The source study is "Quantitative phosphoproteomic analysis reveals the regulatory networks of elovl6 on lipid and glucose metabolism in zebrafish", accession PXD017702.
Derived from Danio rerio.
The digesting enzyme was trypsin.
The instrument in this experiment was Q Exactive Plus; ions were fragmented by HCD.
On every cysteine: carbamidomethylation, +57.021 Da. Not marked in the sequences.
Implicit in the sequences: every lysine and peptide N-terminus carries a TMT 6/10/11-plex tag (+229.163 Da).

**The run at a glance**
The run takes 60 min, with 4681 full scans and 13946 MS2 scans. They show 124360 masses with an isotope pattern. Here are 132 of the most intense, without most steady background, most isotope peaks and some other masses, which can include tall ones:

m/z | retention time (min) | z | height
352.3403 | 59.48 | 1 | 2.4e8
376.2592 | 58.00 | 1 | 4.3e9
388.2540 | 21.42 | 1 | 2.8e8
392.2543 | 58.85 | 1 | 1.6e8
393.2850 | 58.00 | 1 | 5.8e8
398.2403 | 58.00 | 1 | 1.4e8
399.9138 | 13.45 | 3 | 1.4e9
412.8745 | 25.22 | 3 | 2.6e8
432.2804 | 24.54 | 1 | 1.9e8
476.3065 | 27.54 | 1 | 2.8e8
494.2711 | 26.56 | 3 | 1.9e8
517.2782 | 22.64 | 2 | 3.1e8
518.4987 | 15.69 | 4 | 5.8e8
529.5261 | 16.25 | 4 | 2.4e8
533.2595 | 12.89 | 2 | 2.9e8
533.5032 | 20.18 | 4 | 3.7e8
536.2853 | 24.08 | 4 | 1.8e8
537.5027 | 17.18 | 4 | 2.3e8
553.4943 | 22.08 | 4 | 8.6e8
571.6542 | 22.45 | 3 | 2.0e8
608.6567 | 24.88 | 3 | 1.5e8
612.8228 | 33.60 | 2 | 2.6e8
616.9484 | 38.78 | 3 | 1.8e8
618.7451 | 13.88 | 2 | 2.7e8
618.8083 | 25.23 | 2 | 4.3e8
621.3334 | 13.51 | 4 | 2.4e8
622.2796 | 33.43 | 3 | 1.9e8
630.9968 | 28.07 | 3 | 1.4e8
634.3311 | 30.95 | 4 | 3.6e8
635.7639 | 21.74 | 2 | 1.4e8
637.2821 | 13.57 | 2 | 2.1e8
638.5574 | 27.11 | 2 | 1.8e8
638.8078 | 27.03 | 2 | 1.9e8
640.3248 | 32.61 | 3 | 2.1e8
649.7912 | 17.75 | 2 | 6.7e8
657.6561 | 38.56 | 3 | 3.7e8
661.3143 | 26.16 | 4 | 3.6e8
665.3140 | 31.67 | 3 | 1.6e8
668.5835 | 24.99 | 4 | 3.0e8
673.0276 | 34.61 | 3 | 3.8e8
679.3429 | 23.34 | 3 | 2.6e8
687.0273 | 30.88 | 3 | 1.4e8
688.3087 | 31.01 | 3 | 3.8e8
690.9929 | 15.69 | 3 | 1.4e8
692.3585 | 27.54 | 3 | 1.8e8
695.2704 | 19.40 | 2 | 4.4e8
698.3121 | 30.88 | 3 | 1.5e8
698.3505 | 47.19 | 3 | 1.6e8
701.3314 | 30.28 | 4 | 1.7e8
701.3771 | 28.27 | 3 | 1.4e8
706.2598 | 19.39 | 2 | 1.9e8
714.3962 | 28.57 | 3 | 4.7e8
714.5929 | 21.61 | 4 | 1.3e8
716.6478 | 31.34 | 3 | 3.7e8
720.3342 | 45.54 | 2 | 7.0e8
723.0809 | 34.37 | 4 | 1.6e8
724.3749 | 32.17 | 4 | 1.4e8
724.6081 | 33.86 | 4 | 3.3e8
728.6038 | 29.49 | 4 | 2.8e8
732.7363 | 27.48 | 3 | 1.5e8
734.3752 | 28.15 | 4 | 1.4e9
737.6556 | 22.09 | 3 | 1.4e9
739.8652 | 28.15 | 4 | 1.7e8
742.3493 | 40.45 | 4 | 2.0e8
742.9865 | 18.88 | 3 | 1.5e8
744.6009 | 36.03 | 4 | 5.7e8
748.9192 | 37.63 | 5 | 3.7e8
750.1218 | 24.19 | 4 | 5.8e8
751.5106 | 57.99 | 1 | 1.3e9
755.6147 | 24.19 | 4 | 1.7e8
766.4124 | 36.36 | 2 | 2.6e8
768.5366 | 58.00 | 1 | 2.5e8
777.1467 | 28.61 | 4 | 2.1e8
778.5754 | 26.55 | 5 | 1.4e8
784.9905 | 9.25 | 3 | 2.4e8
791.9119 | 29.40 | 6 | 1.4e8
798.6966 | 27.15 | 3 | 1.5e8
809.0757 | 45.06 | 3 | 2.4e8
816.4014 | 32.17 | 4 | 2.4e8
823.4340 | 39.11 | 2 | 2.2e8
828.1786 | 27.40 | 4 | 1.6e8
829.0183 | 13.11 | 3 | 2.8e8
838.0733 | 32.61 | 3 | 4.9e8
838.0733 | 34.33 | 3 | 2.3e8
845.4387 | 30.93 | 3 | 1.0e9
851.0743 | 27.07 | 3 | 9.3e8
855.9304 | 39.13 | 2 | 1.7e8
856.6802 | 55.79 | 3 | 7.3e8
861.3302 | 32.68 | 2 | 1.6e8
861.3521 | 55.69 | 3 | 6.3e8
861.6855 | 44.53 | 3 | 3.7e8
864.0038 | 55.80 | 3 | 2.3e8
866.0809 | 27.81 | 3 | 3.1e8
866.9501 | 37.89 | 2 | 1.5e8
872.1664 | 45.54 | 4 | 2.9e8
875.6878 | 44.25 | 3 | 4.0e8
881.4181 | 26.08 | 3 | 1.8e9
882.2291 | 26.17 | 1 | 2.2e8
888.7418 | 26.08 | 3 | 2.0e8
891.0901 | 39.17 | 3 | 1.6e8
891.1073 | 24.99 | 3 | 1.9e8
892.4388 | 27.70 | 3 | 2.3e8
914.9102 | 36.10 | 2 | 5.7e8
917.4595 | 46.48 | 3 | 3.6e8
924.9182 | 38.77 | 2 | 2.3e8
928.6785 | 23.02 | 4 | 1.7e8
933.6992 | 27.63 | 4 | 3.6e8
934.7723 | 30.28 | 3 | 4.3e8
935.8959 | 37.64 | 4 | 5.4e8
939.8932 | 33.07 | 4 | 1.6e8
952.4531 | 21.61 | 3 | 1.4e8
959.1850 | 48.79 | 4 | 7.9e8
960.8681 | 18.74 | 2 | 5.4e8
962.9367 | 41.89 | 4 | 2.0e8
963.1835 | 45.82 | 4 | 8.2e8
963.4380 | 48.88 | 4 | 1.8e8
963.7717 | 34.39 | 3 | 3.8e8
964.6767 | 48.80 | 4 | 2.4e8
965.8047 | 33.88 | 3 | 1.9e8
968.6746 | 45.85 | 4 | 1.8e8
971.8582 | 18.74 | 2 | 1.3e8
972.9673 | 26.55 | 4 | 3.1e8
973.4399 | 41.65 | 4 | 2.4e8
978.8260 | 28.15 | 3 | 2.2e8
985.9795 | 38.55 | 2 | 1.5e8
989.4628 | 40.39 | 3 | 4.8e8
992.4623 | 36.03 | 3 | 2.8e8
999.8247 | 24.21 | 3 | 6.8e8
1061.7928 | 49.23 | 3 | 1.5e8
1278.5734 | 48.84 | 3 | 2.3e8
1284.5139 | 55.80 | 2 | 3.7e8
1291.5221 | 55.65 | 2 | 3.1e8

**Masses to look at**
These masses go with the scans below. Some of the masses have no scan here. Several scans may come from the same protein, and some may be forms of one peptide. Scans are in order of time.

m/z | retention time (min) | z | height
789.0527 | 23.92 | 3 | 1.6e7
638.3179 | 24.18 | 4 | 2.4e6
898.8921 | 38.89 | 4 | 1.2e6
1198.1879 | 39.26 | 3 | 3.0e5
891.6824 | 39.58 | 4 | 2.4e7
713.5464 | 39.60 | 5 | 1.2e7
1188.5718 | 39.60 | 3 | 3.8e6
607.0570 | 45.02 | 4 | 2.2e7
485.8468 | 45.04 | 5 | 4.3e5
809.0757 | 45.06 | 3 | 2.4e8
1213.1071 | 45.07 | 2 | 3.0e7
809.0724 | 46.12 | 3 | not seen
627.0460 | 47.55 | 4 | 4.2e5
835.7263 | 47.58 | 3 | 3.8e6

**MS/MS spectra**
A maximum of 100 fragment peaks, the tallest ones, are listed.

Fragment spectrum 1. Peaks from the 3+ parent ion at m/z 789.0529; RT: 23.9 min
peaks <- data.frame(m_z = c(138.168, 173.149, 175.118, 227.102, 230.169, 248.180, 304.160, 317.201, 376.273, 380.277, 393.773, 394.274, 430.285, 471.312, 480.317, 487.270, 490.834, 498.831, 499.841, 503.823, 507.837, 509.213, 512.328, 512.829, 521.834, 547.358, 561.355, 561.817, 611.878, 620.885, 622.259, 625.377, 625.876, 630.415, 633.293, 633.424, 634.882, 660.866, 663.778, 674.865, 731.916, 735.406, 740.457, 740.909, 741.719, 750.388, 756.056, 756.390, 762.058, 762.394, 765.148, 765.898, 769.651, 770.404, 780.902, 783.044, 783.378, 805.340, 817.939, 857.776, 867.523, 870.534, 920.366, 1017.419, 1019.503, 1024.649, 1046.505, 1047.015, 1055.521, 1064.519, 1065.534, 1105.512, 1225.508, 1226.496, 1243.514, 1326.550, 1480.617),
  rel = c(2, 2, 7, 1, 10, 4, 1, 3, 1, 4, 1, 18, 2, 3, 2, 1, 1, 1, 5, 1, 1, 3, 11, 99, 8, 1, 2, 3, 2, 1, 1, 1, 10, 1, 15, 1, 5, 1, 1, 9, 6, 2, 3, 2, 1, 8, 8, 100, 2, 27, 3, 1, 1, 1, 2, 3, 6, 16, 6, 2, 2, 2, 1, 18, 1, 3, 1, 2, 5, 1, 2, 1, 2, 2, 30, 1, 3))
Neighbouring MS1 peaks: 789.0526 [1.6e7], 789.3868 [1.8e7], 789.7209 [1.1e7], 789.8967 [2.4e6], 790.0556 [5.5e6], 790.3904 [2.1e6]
Sequence: SLKPGT(ph)PEPDGDSNQER, 99%
From: E3 ubiquitin protein ligase (rnf20, F1R926)
Identified fragments:
756.390  precursor-H3PO4+++
512.829  b6-H3PO4++
1243.514  y11
394.274  b3++
1017.419  y9
805.340  y7
633.293  y5
625.876  b8-H3PO4++
230.169  tag ion
674.865  b8++
175.118  y1
783.378  precursor-NH3+++
817.939  b12-H3PO4++
731.916  b10-H3PO4++
783.044  precursor-H2O+++
509.213  y9++
471.312  b5++
561.817  b6++
317.201  b1
1024.649  b6-H3PO4
1480.617  y14-H3PO4
561.355  b7-H3PO4++
780.902  b10++
430.285  b2
1225.508  y11-H2O
1226.496  y11-NH3
920.366  y8
304.160  y2
663.778  y12-H3PO4++
1326.550  y12-H3PO4
622.259  y11++
227.102  internal PE

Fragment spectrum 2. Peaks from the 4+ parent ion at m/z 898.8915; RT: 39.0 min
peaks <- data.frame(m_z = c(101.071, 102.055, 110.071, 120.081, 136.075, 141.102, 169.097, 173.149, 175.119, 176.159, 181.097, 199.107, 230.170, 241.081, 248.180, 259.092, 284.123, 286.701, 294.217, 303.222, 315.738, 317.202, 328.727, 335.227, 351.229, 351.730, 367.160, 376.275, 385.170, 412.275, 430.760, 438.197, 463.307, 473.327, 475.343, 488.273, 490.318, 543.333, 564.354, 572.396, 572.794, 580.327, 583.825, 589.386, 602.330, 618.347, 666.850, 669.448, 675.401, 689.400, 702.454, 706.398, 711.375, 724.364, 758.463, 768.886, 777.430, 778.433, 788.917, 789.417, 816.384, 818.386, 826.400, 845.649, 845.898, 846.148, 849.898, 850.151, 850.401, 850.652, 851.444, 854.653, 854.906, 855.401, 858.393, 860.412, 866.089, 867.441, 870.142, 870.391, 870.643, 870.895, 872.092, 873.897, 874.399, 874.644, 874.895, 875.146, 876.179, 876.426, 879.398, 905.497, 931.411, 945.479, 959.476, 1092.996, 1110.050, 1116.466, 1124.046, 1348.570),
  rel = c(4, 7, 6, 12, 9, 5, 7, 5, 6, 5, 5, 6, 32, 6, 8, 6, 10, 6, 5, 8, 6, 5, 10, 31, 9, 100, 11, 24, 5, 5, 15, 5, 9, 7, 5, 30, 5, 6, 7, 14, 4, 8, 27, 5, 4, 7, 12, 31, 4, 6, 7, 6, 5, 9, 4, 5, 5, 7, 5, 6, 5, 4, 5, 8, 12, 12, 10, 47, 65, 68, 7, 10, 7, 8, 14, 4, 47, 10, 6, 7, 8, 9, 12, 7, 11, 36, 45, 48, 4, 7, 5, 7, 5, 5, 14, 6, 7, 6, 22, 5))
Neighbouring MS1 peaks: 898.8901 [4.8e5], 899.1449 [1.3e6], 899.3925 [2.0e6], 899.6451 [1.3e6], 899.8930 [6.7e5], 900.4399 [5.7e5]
Sequence: KNTFTDWS(ph)DDDS(ph)DDELDDRDVNK, 35% or KNTFT(ph)DWSDDDS(ph)DDELDDRDVNK, 35% or KNT(ph)FTDWSDDDS(ph)DDELDDRDVNK, 20%
From: La ribonucleoprotein 1B (larp1b, F1Q931)
Identified fragments, assuming the first:
874.895  b10++
874.644  precursor-H3PO4++++ iso1
230.170  tag ion
488.273  y6++
376.275  y1
430.760  y5++
120.081  Imm-F
666.850  y9++
874.399  precursor-H3PO4++++
724.364  y10++
102.055  Imm-E
873.897  y13-H3PO4++
816.384  y12-H3PO4++
589.386  y3
931.411  y14-H3PO4++
490.318  y2
294.217  b1++
602.330  y8++

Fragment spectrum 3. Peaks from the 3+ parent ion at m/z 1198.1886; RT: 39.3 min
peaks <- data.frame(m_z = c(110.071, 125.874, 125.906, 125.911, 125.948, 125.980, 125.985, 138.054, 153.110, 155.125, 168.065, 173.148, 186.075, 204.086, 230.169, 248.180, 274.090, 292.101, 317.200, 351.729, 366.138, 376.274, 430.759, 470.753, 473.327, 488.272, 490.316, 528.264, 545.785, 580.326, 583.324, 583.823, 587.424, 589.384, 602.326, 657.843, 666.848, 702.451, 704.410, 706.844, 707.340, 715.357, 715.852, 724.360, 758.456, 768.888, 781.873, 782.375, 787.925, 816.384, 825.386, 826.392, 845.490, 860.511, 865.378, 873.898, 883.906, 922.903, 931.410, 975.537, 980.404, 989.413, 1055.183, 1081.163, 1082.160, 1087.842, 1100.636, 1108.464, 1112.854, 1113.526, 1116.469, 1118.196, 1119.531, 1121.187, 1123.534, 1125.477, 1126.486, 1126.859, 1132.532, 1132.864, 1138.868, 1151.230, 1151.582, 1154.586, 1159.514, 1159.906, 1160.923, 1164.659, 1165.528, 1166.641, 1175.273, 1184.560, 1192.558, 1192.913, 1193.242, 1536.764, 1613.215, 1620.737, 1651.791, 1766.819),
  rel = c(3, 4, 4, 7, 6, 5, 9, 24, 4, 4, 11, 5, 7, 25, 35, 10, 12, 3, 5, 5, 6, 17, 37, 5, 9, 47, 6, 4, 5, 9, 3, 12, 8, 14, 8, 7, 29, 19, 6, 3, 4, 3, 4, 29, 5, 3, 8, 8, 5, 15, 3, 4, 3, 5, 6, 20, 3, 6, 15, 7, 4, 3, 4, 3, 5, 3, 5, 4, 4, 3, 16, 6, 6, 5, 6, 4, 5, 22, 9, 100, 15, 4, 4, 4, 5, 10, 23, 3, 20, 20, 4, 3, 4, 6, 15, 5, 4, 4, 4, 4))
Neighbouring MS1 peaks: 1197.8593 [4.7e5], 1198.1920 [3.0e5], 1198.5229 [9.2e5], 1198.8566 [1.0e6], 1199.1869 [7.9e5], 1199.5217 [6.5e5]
Sequence: KNTFT(ph)DWSDDDS(ph)DDELDDRDVNK, 45% or KNT(ph)FTDWSDDDS(ph)DDELDDRDVNK, 45% or KNTFTDWS(ph)DDDS(ph)DDELDDRDVNK, 5%
From: La ribonucleoprotein 1B (larp1b, F1Q931)
Identified fragments, assuming the first:
488.272  y6++
430.759  y5++
230.169  tag ion
666.848  y9++
724.360  y10++
1165.528  precursor-H3PO4+++
873.898  y13-H3PO4++
376.274  y1
816.384  y12-H3PO4++
931.410  y14-H3PO4++
589.384  y3
782.375  y11++ iso1
587.424  b1
602.326  y8++
781.873  y11++
657.843  y9-H2O++
975.537  y6
865.378  y12++
704.410  y4
490.316  y2
545.785  y7++
860.511  y5
980.404  y14++
715.852  y10-NH3++
1125.477  y17-H3PO4++
715.357  y10-H2O++

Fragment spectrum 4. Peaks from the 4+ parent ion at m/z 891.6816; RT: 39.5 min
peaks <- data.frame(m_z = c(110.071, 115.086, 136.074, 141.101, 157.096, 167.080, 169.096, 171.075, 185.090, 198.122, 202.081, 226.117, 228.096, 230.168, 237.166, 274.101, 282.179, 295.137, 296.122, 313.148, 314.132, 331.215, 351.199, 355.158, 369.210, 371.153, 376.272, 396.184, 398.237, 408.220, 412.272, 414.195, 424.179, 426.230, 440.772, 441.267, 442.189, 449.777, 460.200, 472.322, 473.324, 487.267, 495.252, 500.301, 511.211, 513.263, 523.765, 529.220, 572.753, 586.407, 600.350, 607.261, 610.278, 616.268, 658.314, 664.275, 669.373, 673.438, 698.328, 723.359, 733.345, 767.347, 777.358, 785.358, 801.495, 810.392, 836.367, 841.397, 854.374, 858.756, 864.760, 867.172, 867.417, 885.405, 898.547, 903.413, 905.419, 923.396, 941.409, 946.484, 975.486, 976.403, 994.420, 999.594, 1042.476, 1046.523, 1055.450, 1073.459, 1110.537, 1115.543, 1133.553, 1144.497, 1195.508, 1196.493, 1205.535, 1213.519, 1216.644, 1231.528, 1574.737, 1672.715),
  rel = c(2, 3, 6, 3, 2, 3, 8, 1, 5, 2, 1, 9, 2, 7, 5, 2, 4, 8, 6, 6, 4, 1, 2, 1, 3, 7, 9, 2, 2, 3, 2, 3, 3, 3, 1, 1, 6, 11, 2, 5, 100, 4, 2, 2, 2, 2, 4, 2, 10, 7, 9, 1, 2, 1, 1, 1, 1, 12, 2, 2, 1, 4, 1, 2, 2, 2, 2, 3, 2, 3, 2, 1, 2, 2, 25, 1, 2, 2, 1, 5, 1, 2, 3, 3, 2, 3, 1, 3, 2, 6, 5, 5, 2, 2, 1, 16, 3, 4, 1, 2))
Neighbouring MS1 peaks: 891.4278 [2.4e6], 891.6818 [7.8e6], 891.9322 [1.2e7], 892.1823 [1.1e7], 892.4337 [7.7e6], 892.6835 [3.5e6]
Sequence: TS(ph)SISSSNASPSEGAPALSGSYGCTPQSLPK, 55% or TSS(ph)ISSSNASPSEGAPALSGSYGCTPQSLPK, 40%
From: La ribonucleoprotein 1B (larp1b, F1Q931)
Identified fragments, assuming the first:
473.324  y2
898.547  y6
1213.519  b10-H2O
673.438  y4
449.777  y6++
226.117  internal PQ
600.350  b4-H3PO4
376.272  y1
295.137  internal PQS-H2O
169.096  internal AP
586.407  y3
230.168  tag ion
371.153  internal PSEG
442.189  internal PSEGA
296.122  internal PSE-H2O
313.148  internal PQS
136.074  Imm-Y
1144.497  b9
1133.553  b10-H3PO4
946.484  y16++
237.166  y2++
185.090  internal SP
1231.528  b10
282.179  internal PAL
314.132  internal PSE
767.347  b5-H2O
487.267  b3-H3PO4
999.594  y7
414.195  internal TPQS
426.230  internal PQSL
1216.644  y9
167.080  internal SP-H2O
1046.523  b9-H3PO4
1073.459  b8
369.210  internal PALS
141.101  internal AP-CO
854.374  b6-H2O
785.358  b5
198.122  internal PQ-CO
1672.715  b15
157.096  internal SP-CO
867.417  precursor-H3PO4++++ iso1
274.101  internal SEG
513.263  internal PALSGS
801.495  y5
500.301  y7++
698.328  b4
202.081  internal SN
440.772  y6-H2O++
331.215  b1
355.158  internal EGAP
867.172  precursor-H3PO4++++
1055.450  b8-H2O
975.486  b8-H3PO4
441.267  y6-NH3++
1574.737  b15-H3PO4
941.409  b7-H2O

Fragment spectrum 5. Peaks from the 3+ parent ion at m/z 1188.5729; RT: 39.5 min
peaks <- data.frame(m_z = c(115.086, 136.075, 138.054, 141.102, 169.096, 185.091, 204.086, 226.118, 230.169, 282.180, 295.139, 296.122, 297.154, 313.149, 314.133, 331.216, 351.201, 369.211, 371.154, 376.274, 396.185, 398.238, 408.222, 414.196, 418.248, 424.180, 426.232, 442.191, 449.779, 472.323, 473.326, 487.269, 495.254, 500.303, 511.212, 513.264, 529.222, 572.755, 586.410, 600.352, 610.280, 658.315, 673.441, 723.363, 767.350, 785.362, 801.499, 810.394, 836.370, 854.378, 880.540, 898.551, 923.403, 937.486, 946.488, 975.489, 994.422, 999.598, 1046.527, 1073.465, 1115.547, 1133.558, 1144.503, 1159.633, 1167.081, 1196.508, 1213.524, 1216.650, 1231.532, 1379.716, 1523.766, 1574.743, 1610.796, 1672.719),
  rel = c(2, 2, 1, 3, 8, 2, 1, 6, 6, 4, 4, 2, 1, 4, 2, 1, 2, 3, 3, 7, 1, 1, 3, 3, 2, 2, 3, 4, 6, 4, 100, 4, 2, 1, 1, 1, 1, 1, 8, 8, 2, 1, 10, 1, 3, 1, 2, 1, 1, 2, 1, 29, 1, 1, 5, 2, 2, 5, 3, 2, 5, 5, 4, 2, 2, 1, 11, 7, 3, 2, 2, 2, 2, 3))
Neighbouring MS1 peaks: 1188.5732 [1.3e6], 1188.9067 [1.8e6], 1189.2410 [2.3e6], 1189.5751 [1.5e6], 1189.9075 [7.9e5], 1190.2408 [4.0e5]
Sequence: TSS(ph)ISSSNASPSEGAPALSGSYGCTPQSLPK, 95%
From: La ribonucleoprotein 1B (larp1b, F1Q931)
Identified fragments:
473.326  y2
898.551  y6
1213.524  b10-H2O
673.441  y4
586.410  y3
169.096  internal AP
600.352  b4-H3PO4
1216.650  y9
376.274  y1
230.169  tag ion
226.118  internal PQ
449.779  y6++
999.598  y7
946.488  y16++
1133.558  b10-H3PO4
1144.503  b9
487.269  b3-H3PO4
282.180  internal PAL
295.139  internal PQS-H2O
313.149  internal PQS
442.191  internal PSEGA
1672.719  b15
371.154  internal PSEG
369.211  internal PALS
1231.532  b10
1046.527  b9-H3PO4
141.102  internal AP-CO
767.350  b5-H2O
414.196  internal TPQS
426.232  internal PQSL
1574.743  b15-H3PO4
1610.796  y13
296.122  internal PSE-H2O
314.133  internal PSE
185.091  internal SP
1523.766  y12
1159.633  y8
1073.465  b8
418.248  b2
1379.716  y10
854.378  b6-H2O
136.075  Imm-Y
1167.081  y21++
801.499  y5
975.489  b8-H3PO4
331.216  b1
785.362  b5
937.486  y16-H2O++
513.264  internal PALSGS
500.303  y7++
297.154  internal GAPA
880.540  y6-H2O

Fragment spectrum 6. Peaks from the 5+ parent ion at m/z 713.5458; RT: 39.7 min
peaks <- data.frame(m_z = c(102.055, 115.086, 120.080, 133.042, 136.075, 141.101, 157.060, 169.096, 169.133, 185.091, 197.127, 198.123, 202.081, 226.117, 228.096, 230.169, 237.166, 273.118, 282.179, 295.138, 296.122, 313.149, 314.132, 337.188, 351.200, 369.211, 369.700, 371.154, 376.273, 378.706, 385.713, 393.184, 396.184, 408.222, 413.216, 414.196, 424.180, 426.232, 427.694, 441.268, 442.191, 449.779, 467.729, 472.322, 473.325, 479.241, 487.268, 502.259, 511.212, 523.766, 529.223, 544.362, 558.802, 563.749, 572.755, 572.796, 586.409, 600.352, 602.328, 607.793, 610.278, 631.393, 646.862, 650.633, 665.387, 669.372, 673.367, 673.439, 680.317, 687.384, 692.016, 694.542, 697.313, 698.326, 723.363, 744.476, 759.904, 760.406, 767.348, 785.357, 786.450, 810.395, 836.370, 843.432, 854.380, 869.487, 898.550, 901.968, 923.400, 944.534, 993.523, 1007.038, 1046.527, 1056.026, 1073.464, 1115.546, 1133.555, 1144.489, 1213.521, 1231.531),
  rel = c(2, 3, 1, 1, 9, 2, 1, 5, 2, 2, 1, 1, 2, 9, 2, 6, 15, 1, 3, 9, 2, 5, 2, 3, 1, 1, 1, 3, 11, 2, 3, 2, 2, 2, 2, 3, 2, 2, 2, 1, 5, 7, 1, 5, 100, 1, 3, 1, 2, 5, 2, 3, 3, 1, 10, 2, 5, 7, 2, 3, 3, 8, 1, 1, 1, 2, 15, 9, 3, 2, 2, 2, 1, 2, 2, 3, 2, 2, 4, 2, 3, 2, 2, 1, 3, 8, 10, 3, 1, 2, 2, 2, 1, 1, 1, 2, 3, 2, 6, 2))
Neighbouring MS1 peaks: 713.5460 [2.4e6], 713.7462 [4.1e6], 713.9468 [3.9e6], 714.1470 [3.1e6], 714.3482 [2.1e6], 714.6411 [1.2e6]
Same neutral mass as scan 5, in a different charge state and at about the same time. A modification may sit on another residue here, which would move the fragments between the two sites. Recurring here: scan 5's b8, b10, y1, y2, y3, y4, y6 and y6++.
Sequence: TS(ph)SISSSNASPSEGAPALSGSYGCTPQSLPK, 65% or TSS(ph)ISSSNASPSEGAPALSGSYGCTPQSLPK, 20%
From: La ribonucleoprotein 1B (larp1b, F1Q931)
Identified fragments, assuming the first:
473.325  y2
237.166  y2++
376.273  y1
898.550  y6
226.117  internal PQ
295.138  internal PQS-H2O
673.439  y4
136.075  Imm-Y
449.779  y6++
600.352  b4-H3PO4
230.169  tag ion
1213.521  b10-H2O
442.191  internal PSEGA
586.409  y3
313.149  internal PQS
169.096  internal AP
767.348  b5-H2O
487.268  b3-H3PO4
371.154  internal PSEG
680.317  b4-H2O
854.380  b6-H2O
414.196  internal TPQS
282.179  internal PAL
1133.555  b10-H3PO4
185.091  internal SP
296.122  internal PSE-H2O
785.357  b5
1231.531  b10
314.132  internal PSE
141.101  internal AP-CO
698.326  b4
426.232  internal PQSL
202.081  internal SN
687.384  b5-H3PO4
102.055  Imm-E
1046.527  b9-H3PO4
369.211  internal PALS
198.123  internal PQ-CO
1073.464  b8
133.042  Imm-C(cam)
441.268  y6-NH3++
273.118  internal SNA

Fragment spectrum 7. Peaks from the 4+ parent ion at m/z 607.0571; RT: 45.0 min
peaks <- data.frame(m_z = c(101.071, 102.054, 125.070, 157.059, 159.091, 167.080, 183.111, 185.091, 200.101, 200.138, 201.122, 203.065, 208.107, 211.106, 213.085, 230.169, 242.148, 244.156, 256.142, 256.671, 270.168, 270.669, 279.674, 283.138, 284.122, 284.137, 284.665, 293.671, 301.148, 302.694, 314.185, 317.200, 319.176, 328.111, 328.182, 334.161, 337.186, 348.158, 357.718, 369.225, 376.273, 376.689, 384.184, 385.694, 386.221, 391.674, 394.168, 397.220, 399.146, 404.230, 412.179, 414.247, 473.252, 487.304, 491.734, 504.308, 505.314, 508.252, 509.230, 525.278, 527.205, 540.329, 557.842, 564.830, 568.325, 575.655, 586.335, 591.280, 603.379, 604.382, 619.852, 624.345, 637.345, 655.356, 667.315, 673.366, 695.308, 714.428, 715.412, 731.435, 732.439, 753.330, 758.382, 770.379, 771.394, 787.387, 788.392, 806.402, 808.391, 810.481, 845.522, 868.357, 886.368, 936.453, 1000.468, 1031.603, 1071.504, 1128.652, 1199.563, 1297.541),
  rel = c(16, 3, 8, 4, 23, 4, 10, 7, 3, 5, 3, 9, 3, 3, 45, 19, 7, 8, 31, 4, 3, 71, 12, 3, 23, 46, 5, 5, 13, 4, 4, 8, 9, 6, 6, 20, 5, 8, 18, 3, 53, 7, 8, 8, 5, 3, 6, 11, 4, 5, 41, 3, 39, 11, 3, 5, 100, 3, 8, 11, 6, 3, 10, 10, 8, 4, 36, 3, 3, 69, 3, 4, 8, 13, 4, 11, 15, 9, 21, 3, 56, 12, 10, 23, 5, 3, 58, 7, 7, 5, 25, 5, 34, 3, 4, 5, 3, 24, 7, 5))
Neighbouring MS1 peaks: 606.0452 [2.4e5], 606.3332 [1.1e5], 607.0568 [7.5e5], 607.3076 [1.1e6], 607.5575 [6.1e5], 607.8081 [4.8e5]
Sequence: SSS(ph)LSDPDAQPWIQVEK, 90% or SS(ph)SLSDPDAQPWIQVEK, 5%
From: La ribonucleoprotein 1B (larp1b, F1Q931)
Identified fragments, assuming the first:
505.314  y2
604.382  y3
788.392  b6-H3PO4
732.439  y4
376.273  y1
284.137  internal PW
213.085  internal DP
412.179  internal PDAQ
473.252  b3-H3PO4
586.335  b4-H3PO4
886.368  b6
256.142  internal PW-CO
845.522  y5
1128.652  y7
159.091  Imm-W
284.122  internal PDA
715.412  y4-NH3
230.169  tag ion
357.718  y4-H2O++
101.071  Imm-Q
695.308  internal PDAQPW
753.330  b5-H2O
487.304  y2-H2O
525.278  internal QPWI
673.366  b5-H3PO4
397.220  internal PWI
564.830  y7++
183.111  internal LS-H2O
714.428  y4-H2O
203.065  internal SD
317.200  b1
244.156  y2-H2O++
509.230  internal PDAQP
185.091  internal DP-CO
242.148  internal IQ
1199.563  b10-H3PO4
328.111  internal DPD
1297.541  b10
868.357  b6-H2O
404.230  b2
1031.603  y6
386.221  b2-H2O
624.345  internal PWIQV
1000.468  b8-H3PO4
399.146  internal DPDA
302.694  y3++
200.101  internal AQ
102.054  Imm-E
619.852  y8-H2O++
201.122  internal LS
1071.504  b9-H3PO4

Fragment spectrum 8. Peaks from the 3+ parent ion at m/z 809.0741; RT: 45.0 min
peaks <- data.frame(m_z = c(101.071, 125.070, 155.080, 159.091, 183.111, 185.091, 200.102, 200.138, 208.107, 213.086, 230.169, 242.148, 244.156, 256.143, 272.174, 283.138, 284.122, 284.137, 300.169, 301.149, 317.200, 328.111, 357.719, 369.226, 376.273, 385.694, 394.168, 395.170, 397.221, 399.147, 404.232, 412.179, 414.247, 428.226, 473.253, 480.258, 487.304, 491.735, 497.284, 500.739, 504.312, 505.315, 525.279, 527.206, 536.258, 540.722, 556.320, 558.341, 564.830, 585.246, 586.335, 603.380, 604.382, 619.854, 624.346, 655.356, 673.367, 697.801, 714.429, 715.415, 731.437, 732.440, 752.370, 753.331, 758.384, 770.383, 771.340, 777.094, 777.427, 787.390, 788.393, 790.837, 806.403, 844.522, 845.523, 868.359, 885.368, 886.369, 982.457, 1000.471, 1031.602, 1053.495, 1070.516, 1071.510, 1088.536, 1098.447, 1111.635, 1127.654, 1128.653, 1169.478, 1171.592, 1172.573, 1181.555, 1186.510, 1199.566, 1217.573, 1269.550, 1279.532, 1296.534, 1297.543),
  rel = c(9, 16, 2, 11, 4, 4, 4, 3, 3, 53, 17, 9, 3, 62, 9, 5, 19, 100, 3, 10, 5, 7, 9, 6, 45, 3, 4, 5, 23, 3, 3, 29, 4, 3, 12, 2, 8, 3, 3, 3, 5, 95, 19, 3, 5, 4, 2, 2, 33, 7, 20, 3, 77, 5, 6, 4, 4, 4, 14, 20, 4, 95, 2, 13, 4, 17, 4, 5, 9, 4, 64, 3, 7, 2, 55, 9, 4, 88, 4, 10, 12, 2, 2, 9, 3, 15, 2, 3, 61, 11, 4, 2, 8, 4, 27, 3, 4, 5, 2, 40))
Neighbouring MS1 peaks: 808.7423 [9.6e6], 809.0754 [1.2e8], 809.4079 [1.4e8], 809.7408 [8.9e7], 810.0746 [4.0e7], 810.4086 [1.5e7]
The same neutral mass as scan 7, in a different charge state and at about the same time. Recurring here: scan 7's y1, y2, y3, y4, y5, y6, y7 and y7++.
Sequence: SSS(ph)LSDPDAQPWIQVEK, 95%
From: La ribonucleoprotein 1B (larp1b, F1Q931)
Identified fragments:
284.137  internal PW
732.440  y4
505.315  y2
886.369  b6
604.382  y3
788.393  b6-H3PO4
256.143  internal PW-CO
1128.653  y7
845.523  y5
213.086  internal DP
376.273  y1
1297.543  b10
564.830  y7++
412.179  internal PDAQ
1199.566  b10-H3PO4
397.221  internal PWI
715.415  y4-NH3
586.335  b4-H3PO4
284.122  internal PDA
525.279  internal QPWI
230.169  tag ion
1098.447  b8
714.429  y4-H2O
753.331  b5-H2O
1031.602  y6
473.253  b3-H3PO4
1169.478  b9
159.091  Imm-W
1000.471  b8-H3PO4
357.719  y4-H2O++
101.071  Imm-Q
1071.510  b9-H3PO4
868.359  b6-H2O
272.174  internal WI-CO
242.148  internal IQ
487.304  y2-H2O
328.111  internal DPD
624.346  internal PWIQV
619.854  y8-H2O++
317.200  b1
1279.532  b10-H2O
673.367  b5-H3PO4
771.340  b5
200.102  internal AQ
185.091  internal DP-CO
1269.550  a10
404.232  b2
428.226  internal WIQ
399.147  internal DPDA
244.156  y2-H2O++
300.169  internal WI
1111.635  y7-NH3
556.320  y7-NH3++

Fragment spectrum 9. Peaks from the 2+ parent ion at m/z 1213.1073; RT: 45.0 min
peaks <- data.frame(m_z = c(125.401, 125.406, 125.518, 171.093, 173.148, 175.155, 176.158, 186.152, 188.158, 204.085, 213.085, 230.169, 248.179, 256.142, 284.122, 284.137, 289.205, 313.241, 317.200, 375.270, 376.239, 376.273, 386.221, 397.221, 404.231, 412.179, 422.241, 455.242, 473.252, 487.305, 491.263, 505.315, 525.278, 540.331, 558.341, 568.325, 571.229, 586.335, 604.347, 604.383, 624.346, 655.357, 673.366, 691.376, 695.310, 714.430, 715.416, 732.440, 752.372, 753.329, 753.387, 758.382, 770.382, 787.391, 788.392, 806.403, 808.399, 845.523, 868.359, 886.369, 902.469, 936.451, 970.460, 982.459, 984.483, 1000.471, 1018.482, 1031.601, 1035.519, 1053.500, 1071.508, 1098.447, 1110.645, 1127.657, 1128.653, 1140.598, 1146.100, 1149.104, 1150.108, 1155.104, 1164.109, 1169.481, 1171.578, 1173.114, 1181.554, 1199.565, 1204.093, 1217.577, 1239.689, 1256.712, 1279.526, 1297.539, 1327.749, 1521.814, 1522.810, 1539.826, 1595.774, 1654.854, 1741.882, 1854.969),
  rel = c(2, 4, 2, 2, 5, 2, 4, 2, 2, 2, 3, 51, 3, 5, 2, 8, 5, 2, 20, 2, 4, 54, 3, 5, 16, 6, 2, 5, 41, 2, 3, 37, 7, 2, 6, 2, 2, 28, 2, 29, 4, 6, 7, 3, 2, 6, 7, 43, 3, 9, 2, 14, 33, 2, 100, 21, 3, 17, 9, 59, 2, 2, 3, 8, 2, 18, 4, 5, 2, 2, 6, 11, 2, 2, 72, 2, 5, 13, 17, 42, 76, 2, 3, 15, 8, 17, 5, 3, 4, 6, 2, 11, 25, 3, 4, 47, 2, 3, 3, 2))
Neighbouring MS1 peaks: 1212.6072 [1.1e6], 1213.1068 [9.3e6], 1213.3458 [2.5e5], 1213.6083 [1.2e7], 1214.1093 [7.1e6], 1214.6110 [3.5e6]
Same neutral mass as scan 8, at another charge and at about the same time. The peaks in common include that scan's b10, y1, y2, y3, y4, y5, y6 and y7.
Sequence: SSS(ph)LSDPDAQPWIQVEK, 95%
From: La ribonucleoprotein 1B (larp1b, F1Q931)
Identified fragments:
788.392  b6-H3PO4
1164.109  precursor-H3PO4++
1128.653  y7
886.369  b6
376.273  y1
230.169  tag ion
1539.826  y11
732.440  y4
473.252  b3-H3PO4
505.315  y2
604.383  y3
586.335  b4-H3PO4
1327.749  y9
317.200  b1
1000.471  b8-H3PO4
845.523  y5
1199.565  b10-H3PO4
404.231  b2
1098.447  b8
1297.539  b10
753.329  b5-H2O
868.359  b6-H2O
284.137  internal PW
525.278  internal QPWI
715.416  y4-NH3
673.366  b5-H3PO4
412.179  internal PDAQ
714.430  y4-H2O
1256.712  y8
1071.508  b9-H3PO4
256.142  internal PW-CO
1204.093  precursor-H2O++
289.205  a1
397.221  internal PWI
1031.601  y6
376.239  a2
1522.810  y11-NH3
1239.689  y8-NH3
624.346  internal PWIQV
1654.854  y12
1741.882  y13
386.221  b2-H2O
1521.814  y11-H2O
213.085  internal DP
571.229  b3
1110.645  y7-H2O
487.305  y2-H2O
1279.526  b10-H2O
753.387  internal PWIQVE
284.122  internal PDA
1595.774  b13-H3PO4
695.310  internal PDAQPW
1854.969  y14
1169.481  b9

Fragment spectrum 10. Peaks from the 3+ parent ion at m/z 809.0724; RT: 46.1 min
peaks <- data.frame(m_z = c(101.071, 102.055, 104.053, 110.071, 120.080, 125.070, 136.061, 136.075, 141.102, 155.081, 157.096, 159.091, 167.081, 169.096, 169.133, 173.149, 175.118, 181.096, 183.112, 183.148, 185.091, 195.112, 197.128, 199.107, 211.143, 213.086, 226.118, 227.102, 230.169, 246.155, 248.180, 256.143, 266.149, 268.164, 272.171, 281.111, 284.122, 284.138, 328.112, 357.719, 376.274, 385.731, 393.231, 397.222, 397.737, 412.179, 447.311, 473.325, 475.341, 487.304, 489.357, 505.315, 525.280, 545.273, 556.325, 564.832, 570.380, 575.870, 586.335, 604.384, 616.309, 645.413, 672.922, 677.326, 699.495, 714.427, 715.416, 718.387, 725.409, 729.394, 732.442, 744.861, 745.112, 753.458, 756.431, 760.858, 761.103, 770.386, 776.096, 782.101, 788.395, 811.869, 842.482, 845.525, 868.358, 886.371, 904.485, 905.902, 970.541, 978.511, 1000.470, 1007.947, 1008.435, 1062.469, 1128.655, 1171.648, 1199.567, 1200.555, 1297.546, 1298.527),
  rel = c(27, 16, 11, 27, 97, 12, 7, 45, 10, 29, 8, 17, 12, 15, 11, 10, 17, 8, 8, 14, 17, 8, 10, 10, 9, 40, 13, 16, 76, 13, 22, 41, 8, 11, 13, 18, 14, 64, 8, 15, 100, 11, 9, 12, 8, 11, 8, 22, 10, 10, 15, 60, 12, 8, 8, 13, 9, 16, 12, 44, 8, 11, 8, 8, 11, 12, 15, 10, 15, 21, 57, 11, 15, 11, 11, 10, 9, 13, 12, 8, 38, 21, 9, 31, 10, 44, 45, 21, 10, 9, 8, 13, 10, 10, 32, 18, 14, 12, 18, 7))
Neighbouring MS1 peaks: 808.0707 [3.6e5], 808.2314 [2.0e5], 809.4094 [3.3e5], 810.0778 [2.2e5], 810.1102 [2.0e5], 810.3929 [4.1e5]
Same neutral mass as scan 7, at another charge. The peaks in common include that scan's b10, y1, y2, y3, y4, y5, y7 and y7++.
Sequence: SSS(ph)LSDPDAQPWIQVEK, 55% or SS(ph)SLSDPDAQPWIQVEK, 30% or SSSLS(ph)DPDAQPWIQVEK, 5%
From: La ribonucleoprotein 1B (larp1b, F1Q931)
Identified fragments, assuming the first:
376.274  y1
230.169  tag ion
505.315  y2
732.442  y4
604.384  y3
886.371  b6
788.395  b6-H3PO4
1128.655  y7
845.525  y5
101.071  Imm-Q
1297.546  b10
159.091  Imm-W
102.055  Imm-E
357.719  y4-H2O++
715.416  y4-NH3
1199.567  b10-H3PO4
284.122  internal PDA
564.832  y7++
586.335  b4-H3PO4
525.280  internal QPWI
714.427  y4-H2O
397.222  internal PWI
412.179  internal PDAQ
487.304  y2-H2O
868.358  b6-H2O
1000.470  b8-H3PO4
328.112  internal DPD

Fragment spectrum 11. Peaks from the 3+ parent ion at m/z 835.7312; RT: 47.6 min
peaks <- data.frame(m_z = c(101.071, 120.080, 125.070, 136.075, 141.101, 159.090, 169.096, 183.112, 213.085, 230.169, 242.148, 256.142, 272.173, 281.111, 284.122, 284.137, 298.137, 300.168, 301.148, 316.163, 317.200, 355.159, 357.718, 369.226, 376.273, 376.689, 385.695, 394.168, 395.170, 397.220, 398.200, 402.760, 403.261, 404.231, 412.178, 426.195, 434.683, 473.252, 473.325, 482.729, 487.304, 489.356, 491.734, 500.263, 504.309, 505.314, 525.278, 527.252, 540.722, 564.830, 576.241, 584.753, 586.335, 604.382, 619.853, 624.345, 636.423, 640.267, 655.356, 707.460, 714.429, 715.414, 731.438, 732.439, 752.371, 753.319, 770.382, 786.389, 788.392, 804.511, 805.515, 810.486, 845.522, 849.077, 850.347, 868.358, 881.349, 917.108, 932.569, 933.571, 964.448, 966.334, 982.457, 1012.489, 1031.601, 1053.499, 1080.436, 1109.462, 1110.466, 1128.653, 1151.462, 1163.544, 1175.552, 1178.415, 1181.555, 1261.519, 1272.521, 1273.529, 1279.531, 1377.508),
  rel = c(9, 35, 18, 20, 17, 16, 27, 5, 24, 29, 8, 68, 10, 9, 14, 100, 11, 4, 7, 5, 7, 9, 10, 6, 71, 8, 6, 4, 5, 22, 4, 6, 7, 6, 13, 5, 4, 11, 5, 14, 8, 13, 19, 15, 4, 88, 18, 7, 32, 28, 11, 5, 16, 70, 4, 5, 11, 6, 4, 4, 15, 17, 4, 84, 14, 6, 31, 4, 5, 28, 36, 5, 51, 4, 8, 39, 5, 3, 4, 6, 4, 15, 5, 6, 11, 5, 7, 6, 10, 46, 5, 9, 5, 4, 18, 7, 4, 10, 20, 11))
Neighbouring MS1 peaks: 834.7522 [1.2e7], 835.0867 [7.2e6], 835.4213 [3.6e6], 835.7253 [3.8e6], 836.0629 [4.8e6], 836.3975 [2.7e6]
Compared with scan 8, the neutral mass is about 79.97 Da heavier. Recurring here: scan 8's y1, y2, y3, y4, y5, y6, y7 and y7++. Moved by the same mass: scan 8's b6 to 966.334, b8 to 1178.415, b10 to 1377.508.
Sequence: SSS(ph)LS(ph)DPDAQPWIQVEK, 95%
From: La ribonucleoprotein 1B (larp1b, F1Q931)
Identified fragments:
284.137  internal PW
505.314  y2
732.439  y4
376.273  y1
604.382  y3
256.142  internal PW-CO
845.522  y5
1128.653  y7
868.358  b6-H3PO4
230.169  tag ion
564.830  y7++
213.085  internal DP
397.220  internal PWI
1279.531  b10-H3PO4
525.278  internal QPWI
715.414  y4-NH3
586.335  b4-H3PO4
159.090  Imm-W
966.334  b6
714.429  y4-H2O
284.122  internal PDA
412.178  internal PDAQ
1031.601  y6
473.252  b3-H3PO4
1377.508  b10
272.173  internal WI-CO
357.718  y4-H2O++
101.071  Imm-Q
242.148  internal IQ
487.304  y2-H2O
317.200  b1
1080.436  b8-H3PO4
404.231  b2
624.345  internal PWIQV
619.853  y8-H2O++
1178.415  b8
300.168  internal WI

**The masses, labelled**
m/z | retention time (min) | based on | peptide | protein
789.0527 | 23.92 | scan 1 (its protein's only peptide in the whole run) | SLKPGT(ph)PEPDGDSNQER | rnf20 (rests on one peptide)
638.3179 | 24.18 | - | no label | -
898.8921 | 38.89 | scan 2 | KNTFTDWS(ph)DDDS(ph)DDELDDRDVNK (site uncertain) | larp1b
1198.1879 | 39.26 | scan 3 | KNTFT(ph)DWSDDDS(ph)DDELDDRDVNK (site uncertain) | larp1b
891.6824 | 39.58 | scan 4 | TS(ph)SISSSNASPSEGAPALSGSYGCTPQSLPK (site uncertain) | larp1b
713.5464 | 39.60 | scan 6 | TS(ph)SISSSNASPSEGAPALSGSYGCTPQSLPK (site uncertain) | larp1b
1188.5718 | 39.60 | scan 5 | TSS(ph)ISSSNASPSEGAPALSGSYGCTPQSLPK | larp1b
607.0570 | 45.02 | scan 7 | SSS(ph)LSDPDAQPWIQVEK (site uncertain) | larp1b
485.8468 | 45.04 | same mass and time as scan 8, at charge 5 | SSS(ph)LSDPDAQPWIQVEK | larp1b
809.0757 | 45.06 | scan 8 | SSS(ph)LSDPDAQPWIQVEK | larp1b
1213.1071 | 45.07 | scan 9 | SSS(ph)LSDPDAQPWIQVEK | larp1b
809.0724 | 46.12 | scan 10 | SSS(ph)LSDPDAQPWIQVEK (site uncertain) | larp1b
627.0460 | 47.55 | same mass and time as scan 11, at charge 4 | SSS(ph)LS(ph)DPDAQPWIQVEK | larp1b
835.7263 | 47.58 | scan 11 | SSS(ph)LS(ph)DPDAQPWIQVEK | larp1b

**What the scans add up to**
- Scans 2, 3, 4, 5, 6, 7, 8, 9, 10 and 11: 3 peptides of La ribonucleoprotein 1B (larp1b, F1Q931). These scans cover residues 492-508, 555-577 and 764-794 of its 1076 residues.